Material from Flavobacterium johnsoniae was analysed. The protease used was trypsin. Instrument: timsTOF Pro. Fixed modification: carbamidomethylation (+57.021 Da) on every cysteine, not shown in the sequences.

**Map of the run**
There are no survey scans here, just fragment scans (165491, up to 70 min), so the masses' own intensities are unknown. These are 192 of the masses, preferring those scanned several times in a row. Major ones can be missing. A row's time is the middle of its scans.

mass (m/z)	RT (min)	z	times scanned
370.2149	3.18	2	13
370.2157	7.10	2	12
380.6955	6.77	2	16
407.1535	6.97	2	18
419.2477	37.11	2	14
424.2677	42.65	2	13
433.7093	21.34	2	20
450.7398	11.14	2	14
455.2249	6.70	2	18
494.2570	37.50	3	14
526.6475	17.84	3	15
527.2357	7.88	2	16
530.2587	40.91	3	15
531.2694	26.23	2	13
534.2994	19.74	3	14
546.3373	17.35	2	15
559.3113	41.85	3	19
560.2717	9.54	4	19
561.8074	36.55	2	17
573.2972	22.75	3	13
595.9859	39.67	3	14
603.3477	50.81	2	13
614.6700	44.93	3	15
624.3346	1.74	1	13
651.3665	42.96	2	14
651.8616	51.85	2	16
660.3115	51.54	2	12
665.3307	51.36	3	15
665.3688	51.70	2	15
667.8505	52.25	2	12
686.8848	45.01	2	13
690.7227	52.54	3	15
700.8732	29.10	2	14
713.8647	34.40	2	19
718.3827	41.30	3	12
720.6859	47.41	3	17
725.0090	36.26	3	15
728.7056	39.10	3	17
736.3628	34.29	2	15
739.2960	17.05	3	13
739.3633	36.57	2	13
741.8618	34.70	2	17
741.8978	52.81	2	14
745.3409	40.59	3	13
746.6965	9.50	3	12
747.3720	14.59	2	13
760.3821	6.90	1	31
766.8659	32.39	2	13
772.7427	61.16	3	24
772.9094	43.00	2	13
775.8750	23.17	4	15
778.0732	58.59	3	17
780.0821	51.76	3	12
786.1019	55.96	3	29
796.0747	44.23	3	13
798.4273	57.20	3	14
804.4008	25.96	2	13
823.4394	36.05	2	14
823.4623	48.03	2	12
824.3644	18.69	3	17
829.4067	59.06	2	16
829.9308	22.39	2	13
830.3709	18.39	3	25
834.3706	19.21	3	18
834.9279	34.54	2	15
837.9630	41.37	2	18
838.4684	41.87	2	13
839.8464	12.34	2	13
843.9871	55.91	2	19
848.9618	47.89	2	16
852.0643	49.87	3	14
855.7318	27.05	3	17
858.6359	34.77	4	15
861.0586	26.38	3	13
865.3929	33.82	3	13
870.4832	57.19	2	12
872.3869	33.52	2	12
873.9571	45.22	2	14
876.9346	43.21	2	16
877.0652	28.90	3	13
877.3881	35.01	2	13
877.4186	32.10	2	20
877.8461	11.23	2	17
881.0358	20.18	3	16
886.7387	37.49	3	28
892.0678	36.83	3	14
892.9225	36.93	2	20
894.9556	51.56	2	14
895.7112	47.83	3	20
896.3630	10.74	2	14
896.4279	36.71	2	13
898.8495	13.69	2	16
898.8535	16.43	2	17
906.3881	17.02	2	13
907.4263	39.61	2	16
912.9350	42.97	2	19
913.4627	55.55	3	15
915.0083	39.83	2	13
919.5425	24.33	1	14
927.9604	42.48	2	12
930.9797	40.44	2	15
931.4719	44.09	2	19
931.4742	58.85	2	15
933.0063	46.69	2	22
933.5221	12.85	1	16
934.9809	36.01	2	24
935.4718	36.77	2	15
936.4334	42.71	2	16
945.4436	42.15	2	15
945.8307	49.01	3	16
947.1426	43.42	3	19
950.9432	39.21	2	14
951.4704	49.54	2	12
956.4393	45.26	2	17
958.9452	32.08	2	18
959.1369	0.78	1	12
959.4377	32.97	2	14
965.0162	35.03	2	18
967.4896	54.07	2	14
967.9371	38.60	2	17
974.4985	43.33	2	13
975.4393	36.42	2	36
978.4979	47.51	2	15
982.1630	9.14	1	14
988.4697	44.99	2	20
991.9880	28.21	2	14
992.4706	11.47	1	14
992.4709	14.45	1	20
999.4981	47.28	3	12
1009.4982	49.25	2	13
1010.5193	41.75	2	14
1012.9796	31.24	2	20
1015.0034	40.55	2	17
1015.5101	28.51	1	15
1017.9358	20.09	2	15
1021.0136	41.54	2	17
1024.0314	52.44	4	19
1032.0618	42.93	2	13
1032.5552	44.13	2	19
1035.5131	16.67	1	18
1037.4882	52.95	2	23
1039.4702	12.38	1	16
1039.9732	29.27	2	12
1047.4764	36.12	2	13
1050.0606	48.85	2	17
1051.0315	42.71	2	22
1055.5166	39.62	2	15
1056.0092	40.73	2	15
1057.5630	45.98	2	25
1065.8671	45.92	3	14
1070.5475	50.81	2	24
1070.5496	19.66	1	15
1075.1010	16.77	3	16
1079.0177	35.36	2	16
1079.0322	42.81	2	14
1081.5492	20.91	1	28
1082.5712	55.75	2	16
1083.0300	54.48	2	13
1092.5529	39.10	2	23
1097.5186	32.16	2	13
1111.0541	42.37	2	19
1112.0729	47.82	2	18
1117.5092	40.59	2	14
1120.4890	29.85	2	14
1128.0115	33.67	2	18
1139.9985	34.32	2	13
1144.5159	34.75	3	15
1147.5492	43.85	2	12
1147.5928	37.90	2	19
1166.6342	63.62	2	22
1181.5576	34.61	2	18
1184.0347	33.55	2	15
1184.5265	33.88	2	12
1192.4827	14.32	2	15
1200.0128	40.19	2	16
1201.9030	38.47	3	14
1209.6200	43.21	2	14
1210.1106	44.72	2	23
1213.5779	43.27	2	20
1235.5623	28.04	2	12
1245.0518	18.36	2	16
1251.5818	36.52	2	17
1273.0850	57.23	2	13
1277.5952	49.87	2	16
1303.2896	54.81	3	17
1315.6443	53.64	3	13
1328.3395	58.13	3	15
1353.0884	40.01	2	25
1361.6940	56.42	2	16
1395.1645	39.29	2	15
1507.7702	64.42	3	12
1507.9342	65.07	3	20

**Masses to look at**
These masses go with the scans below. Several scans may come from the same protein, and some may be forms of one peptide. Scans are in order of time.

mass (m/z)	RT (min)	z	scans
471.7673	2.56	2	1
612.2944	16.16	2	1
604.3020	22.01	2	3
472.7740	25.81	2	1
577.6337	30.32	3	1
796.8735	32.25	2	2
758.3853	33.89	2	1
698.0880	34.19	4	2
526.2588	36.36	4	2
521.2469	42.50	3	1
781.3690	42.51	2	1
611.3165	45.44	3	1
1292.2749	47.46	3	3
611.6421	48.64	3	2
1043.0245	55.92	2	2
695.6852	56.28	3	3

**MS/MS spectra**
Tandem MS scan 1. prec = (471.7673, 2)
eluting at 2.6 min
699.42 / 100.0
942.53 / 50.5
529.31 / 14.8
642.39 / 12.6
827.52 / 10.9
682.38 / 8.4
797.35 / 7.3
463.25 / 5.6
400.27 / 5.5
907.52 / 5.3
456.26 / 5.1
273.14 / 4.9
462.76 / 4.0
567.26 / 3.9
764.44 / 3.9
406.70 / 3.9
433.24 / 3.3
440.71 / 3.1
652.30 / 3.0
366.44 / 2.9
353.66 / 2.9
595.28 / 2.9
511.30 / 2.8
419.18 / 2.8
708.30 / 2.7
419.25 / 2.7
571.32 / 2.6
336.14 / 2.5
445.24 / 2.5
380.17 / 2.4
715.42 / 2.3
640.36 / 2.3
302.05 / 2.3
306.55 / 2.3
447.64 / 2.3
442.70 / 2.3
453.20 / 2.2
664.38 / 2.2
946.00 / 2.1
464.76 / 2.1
Assigned peaks: 400.27: y3 +RPK, 529.31: y4 +E, 642.39: y5 +I, 699.42: y6 +G, 827.52: y7 +K, 511.30: y4-H2O, 462.76: parent-H2O++, 463.25: parent-NH3++, 942.53: parent, 456.26: internal-GIER
Proposed sequence: DKGIERPK - 90%
Protein: Fused isobutyryl-CoA mutase (icmF, A5FHG1)

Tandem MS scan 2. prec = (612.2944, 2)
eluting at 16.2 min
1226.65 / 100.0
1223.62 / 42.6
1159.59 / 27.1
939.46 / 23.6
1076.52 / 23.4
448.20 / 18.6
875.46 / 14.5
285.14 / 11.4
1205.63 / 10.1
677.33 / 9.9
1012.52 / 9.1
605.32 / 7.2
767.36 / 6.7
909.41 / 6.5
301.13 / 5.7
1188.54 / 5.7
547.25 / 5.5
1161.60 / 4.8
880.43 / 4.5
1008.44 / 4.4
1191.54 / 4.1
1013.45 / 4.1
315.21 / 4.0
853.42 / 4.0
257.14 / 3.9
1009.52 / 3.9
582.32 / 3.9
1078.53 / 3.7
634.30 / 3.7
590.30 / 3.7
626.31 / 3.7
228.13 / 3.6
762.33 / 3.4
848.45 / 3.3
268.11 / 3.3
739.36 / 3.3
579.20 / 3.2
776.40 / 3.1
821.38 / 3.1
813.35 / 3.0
Assigned peaks: 315.21: y3 +PAK, 590.30: y6 +AGM(ox), 677.33: y7 +S, 776.40: y8 +V, 939.46: y9 +Y, 1076.52: y10 +H, 285.14: b2 +FH, 448.20: b3 +Y, 634.30: b5 +VS, 875.46: y9-CH4SO, 257.14: a2
Proposed sequence: FHYVSAGM(ox)PAK - 99%
Protein: Fused isobutyryl-CoA mutase (icmF, A5FHG1)

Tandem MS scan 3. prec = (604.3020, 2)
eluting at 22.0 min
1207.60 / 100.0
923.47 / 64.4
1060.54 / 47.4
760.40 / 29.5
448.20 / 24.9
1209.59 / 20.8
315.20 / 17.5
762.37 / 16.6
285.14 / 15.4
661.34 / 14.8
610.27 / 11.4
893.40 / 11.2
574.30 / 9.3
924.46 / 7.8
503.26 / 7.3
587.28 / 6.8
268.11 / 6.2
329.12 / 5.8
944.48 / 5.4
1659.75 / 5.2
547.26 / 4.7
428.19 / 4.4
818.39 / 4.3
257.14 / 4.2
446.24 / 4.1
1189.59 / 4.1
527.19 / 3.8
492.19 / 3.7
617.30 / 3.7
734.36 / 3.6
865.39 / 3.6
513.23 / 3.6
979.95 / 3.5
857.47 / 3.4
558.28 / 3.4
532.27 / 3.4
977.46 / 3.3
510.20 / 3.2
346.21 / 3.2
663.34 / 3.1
Relative to scan 2, this peptide measures about 15.98 Da lighter. Recurring here: that scan's b2, b3 and y3. Shifted by that mass: that scan's y6 to 574.30, y7 to 661.34, y8 to 760.40, y9 to 923.47.
Assigned peaks: 315.20: y3 +PAK, 446.24: y4 +M, 503.26: y5 +G, 574.30: y6 +A, 661.34: y7 +S, 760.40: y8 +V, 923.47: y9 +Y, 285.14: b2 +FH, 448.20: b3 +Y, 547.26: b4 +V, 893.40: b8, 257.14: a2, 1207.60: parent
Proposed sequence: FHYVSAGMPAK - 99%
Protein: Fused isobutyryl-CoA mutase (icmF, A5FHG1)

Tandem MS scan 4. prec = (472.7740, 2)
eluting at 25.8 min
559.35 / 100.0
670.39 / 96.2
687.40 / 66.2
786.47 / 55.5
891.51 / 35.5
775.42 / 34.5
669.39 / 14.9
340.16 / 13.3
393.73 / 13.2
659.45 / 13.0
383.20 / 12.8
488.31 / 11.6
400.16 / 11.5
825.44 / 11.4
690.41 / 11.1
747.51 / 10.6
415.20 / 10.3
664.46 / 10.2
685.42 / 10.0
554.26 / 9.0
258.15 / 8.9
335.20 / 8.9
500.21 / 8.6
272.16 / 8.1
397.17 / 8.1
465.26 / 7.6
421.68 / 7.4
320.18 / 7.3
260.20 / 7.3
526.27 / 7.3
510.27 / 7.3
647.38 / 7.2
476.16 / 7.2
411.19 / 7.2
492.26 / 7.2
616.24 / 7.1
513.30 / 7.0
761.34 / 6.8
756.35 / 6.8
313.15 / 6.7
Assigned peaks: 260.20: y2 +LK, 488.31: y4 +DI, 559.35: y5 +A, 687.40: y6 +Q, 786.47: y7 +V, 393.73: y7++, 258.15: b3 +GTV, 669.39: y6-H2O, 670.39: y6-NH3, 335.20: y6-H2O++, 554.26: b6-H2O
Proposed sequence: GTVQADILK - 99%
Protein: Fused isobutyryl-CoA mutase (icmF, A5FHG1)

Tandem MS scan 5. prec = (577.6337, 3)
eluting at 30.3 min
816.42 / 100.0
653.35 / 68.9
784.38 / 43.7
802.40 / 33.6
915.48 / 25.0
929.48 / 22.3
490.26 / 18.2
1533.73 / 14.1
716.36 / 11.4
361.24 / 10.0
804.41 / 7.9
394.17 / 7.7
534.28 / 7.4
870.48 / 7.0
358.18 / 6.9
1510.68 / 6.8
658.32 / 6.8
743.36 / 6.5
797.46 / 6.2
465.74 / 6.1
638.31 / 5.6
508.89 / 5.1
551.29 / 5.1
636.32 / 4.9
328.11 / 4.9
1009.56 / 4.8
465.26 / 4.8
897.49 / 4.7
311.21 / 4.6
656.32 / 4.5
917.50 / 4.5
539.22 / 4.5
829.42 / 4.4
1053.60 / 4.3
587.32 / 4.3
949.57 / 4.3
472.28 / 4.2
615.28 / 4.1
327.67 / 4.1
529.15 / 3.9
Assigned peaks: 361.24: y3 +TLK, 653.35: y5 +YE, 816.42: y6 +Y, 929.48: y7 +L, 465.26: y7++, 358.18: b6++, 802.40: b7 +S, 915.48: b8 +L, 472.28: y4-H2O, 636.32: y5-NH3, 311.21: b3-H2O, 784.38: b7-H2O
Proposed sequence: SKIQEESLYYETLK - 90%
Protein: Fused isobutyryl-CoA mutase (icmF, A5FHG1)

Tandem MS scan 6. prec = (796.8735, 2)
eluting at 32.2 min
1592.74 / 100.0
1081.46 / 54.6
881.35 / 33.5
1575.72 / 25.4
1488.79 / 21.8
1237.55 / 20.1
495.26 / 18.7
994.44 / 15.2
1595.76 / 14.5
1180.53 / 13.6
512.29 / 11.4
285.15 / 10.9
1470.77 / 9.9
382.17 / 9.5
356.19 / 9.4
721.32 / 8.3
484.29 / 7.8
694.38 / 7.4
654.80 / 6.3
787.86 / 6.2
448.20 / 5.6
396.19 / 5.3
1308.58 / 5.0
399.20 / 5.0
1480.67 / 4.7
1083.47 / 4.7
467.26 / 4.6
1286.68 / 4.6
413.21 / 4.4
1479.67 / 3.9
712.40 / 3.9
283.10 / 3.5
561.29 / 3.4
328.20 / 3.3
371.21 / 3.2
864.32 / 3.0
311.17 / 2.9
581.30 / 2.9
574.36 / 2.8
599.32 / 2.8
Assigned peaks: 448.20: y4, 561.29: y5 +L, 721.32: y6 +C, 881.35: y7 +C, 994.44: y8 +I, 1081.46: y9 +S, 1180.53: y10 +V, 1237.55: y11 +G, 1308.58: y12 +A, 654.80: y12++, 1479.67: y14 +GN, 285.15: b3 +IGN, 356.19: b4 +A, 413.21: b5 +G, 512.29: b6 +V, 599.32: b7 +S, 712.40: b8 +I, 864.32: y7-NH3, 396.19: b5-NH3, 495.26: b6-NH3, 581.30: b7-H2O, 694.38: b8-H2O, 328.20: a4, 484.29: a6, 787.86: parent-H2O++, 1592.74: parent, 1480.67: y14 isotope
Proposed sequence: IGNAGVSICCLDDAK - 99%
Protein: Fused isobutyryl-CoA mutase (icmF, A5FHG1)

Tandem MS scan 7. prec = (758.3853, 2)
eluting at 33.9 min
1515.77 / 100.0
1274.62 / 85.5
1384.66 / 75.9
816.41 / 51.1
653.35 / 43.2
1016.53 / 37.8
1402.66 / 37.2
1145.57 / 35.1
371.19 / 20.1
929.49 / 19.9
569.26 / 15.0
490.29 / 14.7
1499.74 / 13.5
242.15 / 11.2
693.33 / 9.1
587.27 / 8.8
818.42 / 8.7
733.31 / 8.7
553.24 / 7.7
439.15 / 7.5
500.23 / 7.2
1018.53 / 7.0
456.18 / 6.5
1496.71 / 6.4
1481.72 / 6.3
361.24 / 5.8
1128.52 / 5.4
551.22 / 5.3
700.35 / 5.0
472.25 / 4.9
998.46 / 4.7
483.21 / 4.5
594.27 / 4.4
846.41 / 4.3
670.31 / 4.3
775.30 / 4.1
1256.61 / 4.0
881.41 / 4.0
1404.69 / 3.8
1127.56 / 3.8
Against scan 5, this peptide measures about 215.12 Da lighter. Recurring here: that scan's y3, y5 and y6. Shifted by that mass: scan 5's b7 to 587.27 (b5 here), b8 to 700.35 (b6 here).
Assigned peaks: 361.24: y3 +TLK, 490.29: y4 +E, 653.35: y5 +Y, 816.41: y6 +Y, 1016.53: y8 +SL, 1145.57: y9 +E, 1274.62: y10 +E, 1402.66: y11 +Q, 242.15: b2 +IQ, 371.19: b3 +E, 500.23: b4 +E, 587.27: b5 +S, 700.35: b6 +L, 1127.56: y9-H2O, 1256.61: y10-H2O, 1384.66: y11-H2O, 693.33: y11-NH3++, 483.21: b4-NH3, 569.26: b5-H2O
Proposed sequence: IQEESLYYETLK - 99%
Protein: Fused isobutyryl-CoA mutase (icmF, A5FHG1)

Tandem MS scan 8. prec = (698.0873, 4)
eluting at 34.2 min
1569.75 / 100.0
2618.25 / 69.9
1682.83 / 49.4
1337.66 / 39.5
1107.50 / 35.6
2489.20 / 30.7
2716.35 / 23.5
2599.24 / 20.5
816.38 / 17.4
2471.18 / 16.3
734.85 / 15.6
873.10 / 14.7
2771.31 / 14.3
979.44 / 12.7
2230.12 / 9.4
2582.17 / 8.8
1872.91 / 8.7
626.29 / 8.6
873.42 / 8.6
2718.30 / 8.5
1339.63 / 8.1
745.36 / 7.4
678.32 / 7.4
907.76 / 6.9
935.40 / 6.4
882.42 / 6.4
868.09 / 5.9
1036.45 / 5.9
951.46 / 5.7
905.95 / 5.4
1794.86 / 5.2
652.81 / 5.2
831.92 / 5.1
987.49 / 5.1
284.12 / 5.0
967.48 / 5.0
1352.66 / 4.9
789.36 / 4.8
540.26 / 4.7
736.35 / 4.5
Assigned peaks: 745.36: y6, 882.42: y7 +H, 1337.66: y11, 734.85: y12++ +M, 1569.75: y13 +T, 1682.83: y14 +I, 905.95: y15++ +Q, 987.49: y16++ +Y, 2230.12: y18 +KQ, 873.10: y21+++ +EEE, 2718.30: y22 +T, 816.38: b7, 979.44: b8 +Y, 1107.50: b9 +Q, 2471.18: y20-NH3, 2599.24: y21-H2O, 284.12: b3-H2O, 652.81: b11-NH3++
Proposed sequence: ATEEEKQYQITMLDNLHNFHEAK - 99%
Protein: Fused isobutyryl-CoA mutase (icmF, A5FHG1)

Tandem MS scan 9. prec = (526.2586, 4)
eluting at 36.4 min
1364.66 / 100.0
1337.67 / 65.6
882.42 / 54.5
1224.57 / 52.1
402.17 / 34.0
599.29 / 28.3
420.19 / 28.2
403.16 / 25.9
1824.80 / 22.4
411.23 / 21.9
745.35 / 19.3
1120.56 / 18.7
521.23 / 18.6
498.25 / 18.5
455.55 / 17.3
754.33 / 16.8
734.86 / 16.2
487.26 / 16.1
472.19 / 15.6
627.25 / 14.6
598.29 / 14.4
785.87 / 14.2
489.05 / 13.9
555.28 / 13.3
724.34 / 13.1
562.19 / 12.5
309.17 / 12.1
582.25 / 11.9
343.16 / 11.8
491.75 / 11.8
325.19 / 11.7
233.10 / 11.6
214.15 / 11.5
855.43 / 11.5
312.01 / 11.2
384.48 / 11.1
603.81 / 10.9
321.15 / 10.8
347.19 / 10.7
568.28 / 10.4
Against scan 8, this peptide measures about 687.31 Da lighter. Recurring here: scan 8's y6, y7, y11 and y12++. Moved by the same mass: that scan's b9 to 420.19 (b3 here).
Assigned peaks: 347.19: y3 +EAK, 745.35: y6 +NFH, 882.42: y7 +H, 498.25: y8++ +L, 555.28: y9++ +N, 1224.57: y10 +D, 1337.67: y11 +L, 734.86: y12++ +M, 420.19: b3 +QYQ, 402.17: b3-H2O, 403.16: b3-NH3, 233.10: internal-TM
Proposed sequence: QYQITMLDNLHNFHEAK - 98%
Protein: Fused isobutyryl-CoA mutase (icmF, A5FHG1)

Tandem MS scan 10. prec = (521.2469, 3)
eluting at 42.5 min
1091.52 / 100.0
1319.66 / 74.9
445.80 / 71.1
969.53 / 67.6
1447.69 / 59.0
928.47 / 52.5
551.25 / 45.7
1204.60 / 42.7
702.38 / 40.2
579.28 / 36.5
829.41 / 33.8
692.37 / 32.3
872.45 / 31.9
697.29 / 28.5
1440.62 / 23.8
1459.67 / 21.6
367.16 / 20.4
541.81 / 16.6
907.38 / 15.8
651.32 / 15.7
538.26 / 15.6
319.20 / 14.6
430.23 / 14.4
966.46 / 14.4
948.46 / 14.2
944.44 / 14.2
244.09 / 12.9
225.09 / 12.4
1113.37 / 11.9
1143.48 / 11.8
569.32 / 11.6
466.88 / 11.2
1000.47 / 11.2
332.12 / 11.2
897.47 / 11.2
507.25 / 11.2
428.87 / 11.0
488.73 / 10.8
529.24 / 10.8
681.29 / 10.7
Assigned peaks: 319.20: y3 +ATK, 579.28: y5 +ME, 692.37: y6 +L, 829.41: y7 +H, 944.44: y8 +D, 1091.52: y9 +F, 1204.60: y10 +L, 1447.69: y12 +EN, 244.09: b2 +NE, 430.23: y4-H2O, 651.32: y11-NH3++, 332.12: internal-MEA
Proposed sequence: NENLFDHLMEATK - 99%
Protein: Fused isobutyryl-CoA mutase (icmF, A5FHG1)

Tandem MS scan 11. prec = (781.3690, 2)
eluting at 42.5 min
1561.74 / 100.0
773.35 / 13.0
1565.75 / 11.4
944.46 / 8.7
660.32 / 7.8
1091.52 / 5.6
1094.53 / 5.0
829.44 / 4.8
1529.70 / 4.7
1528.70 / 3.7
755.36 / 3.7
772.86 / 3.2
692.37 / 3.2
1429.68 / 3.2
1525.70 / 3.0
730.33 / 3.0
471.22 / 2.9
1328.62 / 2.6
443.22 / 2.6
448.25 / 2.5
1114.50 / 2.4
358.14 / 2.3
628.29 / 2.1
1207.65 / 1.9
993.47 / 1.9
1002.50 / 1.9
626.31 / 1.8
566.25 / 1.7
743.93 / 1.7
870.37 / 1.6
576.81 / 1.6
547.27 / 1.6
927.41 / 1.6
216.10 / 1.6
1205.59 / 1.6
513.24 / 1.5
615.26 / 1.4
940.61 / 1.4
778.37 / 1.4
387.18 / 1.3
Assigned peaks: 448.25: y4, 692.37: y6 +LM, 829.44: y7 +H, 944.46: y8 +D, 1091.52: y9 +F, 358.14: b3 +NEN, 471.22: b4 +L, 870.37: b7 +FDH, 1114.50: b9 +LM, 927.41: y8-NH3, 1429.68: y12-H2O, 216.10: a2, 772.86: parent-NH3++, 1561.74: parent
Proposed sequence: NENLFDHLMEATK - 99%
Protein: Fused isobutyryl-CoA mutase (icmF, A5FHG1)

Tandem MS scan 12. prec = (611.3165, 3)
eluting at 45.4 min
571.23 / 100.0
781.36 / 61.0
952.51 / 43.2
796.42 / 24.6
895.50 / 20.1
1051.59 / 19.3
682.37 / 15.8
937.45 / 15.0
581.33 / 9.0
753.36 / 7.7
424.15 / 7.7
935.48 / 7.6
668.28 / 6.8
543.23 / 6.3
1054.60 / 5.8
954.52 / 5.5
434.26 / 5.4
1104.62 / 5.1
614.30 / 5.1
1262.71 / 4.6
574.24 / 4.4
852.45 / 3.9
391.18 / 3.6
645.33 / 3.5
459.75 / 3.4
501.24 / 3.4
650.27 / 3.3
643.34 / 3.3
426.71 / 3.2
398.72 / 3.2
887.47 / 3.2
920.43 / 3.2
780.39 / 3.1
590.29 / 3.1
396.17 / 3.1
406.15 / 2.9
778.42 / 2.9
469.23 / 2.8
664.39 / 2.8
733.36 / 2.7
Assigned peaks: 434.26: y4, 581.33: y5 +F, 682.37: y6 +T, 796.42: y7 +N, 398.72: y7++, 895.50: y8 +V, 952.51: y9 +G, 1051.59: y10 +V, 424.15: b4, 571.23: b5 +F, 668.28: b6 +P, 781.36: b7 +I, 391.18: b7++, 937.45: b9 +VG, 469.23: b9++, 778.42: y7-H2O, 935.48: y9-NH3, 406.15: b4-H2O, 650.27: b6-H2O, 920.43: b9-NH3, 543.23: a5, 753.36: a7
Proposed sequence: HNGDFPIVGVNTFLSSK - 99%
Protein: Fused isobutyryl-CoA mutase (icmF, A5FHG1)

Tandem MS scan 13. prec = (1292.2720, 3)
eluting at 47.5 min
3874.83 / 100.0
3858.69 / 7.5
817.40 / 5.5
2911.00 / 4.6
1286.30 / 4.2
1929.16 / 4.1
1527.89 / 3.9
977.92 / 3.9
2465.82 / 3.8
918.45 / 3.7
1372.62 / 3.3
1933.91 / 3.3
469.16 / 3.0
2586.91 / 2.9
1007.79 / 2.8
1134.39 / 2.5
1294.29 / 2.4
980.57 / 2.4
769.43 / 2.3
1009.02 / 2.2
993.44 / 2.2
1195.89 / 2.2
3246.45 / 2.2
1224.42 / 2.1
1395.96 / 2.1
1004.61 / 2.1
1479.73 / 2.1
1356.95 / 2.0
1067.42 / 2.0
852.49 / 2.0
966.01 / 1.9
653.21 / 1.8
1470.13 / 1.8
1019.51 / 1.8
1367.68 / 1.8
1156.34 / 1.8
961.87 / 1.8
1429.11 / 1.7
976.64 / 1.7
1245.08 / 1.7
Assigned peaks: 817.40: y7, 918.45: y8 +T, 1019.51: y9 +T, 1367.68: b12
Proposed sequence: TTLQALYAIYDNCNSLHTNAYDEAITTPTEESVR - 60%
Protein: Fused isobutyryl-CoA mutase (icmF, A5FHG1), if the peptide is right

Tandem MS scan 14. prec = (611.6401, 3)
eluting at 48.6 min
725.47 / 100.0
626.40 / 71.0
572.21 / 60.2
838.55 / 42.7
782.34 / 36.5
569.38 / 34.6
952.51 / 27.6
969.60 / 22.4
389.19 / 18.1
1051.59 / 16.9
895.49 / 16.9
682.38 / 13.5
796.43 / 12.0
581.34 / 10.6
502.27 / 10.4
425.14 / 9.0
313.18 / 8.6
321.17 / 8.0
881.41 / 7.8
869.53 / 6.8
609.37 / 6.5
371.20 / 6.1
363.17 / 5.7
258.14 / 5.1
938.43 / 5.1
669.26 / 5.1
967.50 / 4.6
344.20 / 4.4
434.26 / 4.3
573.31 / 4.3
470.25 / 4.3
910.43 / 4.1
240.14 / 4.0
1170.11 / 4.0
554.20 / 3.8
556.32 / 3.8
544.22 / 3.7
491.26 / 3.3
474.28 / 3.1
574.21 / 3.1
Against scan 12, this peptide measures about 0.97 Da heavier. Shared peaks include scan 12's y4, y5, y6, y7, y8, y9 and y10. Shifted by that mass: that scan's b5 to 572.21, b6 to 669.26, b7 to 782.34, b9 to 938.43.
Assigned peaks: 321.17: y3 +SSK, 434.26: y4 +L, 581.34: y5 +F, 682.38: y6 +T, 796.43: y7 +N, 895.49: y8 +V, 952.51: y9 +G, 1051.59: y10 +V, 425.14: b4, 572.21: b5 +F, 669.26: b6 +P, 782.34: b7 +I, 881.41: b8 +V, 938.43: b9 +G, 554.20: b5-H2O, 544.22: a5, 363.17: internal-NTF
Proposed sequence: HN(deam)GDFPIVGVNTFLSSK - 95%
Protein: Fused isobutyryl-CoA mutase (icmF, A5FHG1)

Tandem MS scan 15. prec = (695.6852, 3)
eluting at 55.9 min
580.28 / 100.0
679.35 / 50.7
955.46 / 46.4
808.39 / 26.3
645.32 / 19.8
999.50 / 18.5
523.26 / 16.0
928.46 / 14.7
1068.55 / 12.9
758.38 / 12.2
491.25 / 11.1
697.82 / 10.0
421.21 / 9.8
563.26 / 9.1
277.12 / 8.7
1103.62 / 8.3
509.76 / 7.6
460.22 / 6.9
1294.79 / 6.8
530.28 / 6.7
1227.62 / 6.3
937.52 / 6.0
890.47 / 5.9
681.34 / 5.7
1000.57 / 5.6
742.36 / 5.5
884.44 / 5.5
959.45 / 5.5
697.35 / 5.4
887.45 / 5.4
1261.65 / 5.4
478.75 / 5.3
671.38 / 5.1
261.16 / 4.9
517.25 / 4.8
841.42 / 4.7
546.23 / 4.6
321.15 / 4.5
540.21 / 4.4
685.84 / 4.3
Assigned peaks: 523.26: y4, 580.28: y5 +G, 679.35: y6 +V, 808.39: y7 +E, 955.46: y8 +F, 1068.55: y9 +L, 460.22: b4, 517.25: b5 +G, 758.38: b7 +QI, 563.26: y5-NH3, 841.42: b8-H2O, 928.46: b9-H2O, 999.50: b10-H2O, 261.16: internal-LF
Proposed sequence: VCSLGQITSALFEVGGQYR - 99%
Protein: Fused isobutyryl-CoA mutase (icmF, A5FHG1)

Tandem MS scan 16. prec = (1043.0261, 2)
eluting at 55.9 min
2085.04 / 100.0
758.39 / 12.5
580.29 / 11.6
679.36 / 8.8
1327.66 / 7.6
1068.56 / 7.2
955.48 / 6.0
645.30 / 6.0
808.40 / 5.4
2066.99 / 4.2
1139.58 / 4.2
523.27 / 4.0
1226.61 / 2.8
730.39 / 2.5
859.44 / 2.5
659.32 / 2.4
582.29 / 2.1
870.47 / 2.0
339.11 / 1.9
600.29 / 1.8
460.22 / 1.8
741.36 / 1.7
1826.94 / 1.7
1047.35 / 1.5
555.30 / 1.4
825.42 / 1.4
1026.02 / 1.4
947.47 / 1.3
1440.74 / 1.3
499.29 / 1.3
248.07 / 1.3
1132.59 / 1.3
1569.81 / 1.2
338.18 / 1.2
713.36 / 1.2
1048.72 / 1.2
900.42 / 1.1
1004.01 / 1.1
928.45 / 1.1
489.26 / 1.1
Same neutral mass as scan 15, at another charge and at about the same time. The peaks in common include that scan's b4, b7, y4, y5, y6, y7, y8 and y9.
Assigned peaks: 338.18: y2 +YR, 523.27: y4 +GQ, 580.29: y5 +G, 679.36: y6 +V, 808.40: y7 +E, 955.48: y8 +F, 1068.56: y9 +L, 1139.58: y10 +A, 1226.61: y11 +S, 1327.66: y12 +T, 1440.74: y13 +I, 460.22: b4, 645.30: b6 +GQ, 758.39: b7 +I, 859.44: b8 +T, 741.36: b7-NH3, 928.45: b9-H2O, 730.39: a7, 2085.04: parent
Proposed sequence: VCSLGQITSALFEVGGQYR - 99%
Protein: Fused isobutyryl-CoA mutase (icmF, A5FHG1)

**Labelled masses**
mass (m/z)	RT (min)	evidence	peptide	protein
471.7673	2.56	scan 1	DKGIERPK	icmF
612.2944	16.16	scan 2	FHYVSAGM(ox)PAK	icmF
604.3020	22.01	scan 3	FHYVSAGMPAK	icmF
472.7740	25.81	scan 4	GTVQADILK	icmF
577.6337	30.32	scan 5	SKIQEESLYYETLK	icmF
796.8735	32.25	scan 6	IGNAGVSICCLDDAK	icmF
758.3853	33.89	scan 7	IQEESLYYETLK	icmF
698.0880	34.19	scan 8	ATEEEKQYQITMLDNLHNFHEAK	icmF
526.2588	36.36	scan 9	QYQITMLDNLHNFHEAK	icmF
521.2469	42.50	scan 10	NENLFDHLMEATK	icmF
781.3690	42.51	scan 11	NENLFDHLMEATK	icmF
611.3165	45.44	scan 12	HNGDFPIVGVNTFLSSK	icmF
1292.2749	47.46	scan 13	TTLQALYAIYDNCNSLHTNAYDEAITTPTEESVR (uncertain)	icmF, if the peptide is right
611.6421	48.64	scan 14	HN(deam)GDFPIVGVNTFLSSK	icmF
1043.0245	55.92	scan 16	VCSLGQITSALFEVGGQYR	icmF
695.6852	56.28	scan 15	VCSLGQITSALFEVGGQYR	icmF

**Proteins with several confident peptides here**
- Scans 1, 2, 3, 4, 5, 6, 7, 8, 9, 10, 11, 12, 14, 15 and 16: 11 peptides of Fused isobutyryl-CoA mutase (icmF, A5FHG1). These scans cover residues 620-630, 656-670, 732-739, 782-790, 1032-1062, 1075-1097 and 1112-1143 of its 1146 residues. Scan 13 may belong here too.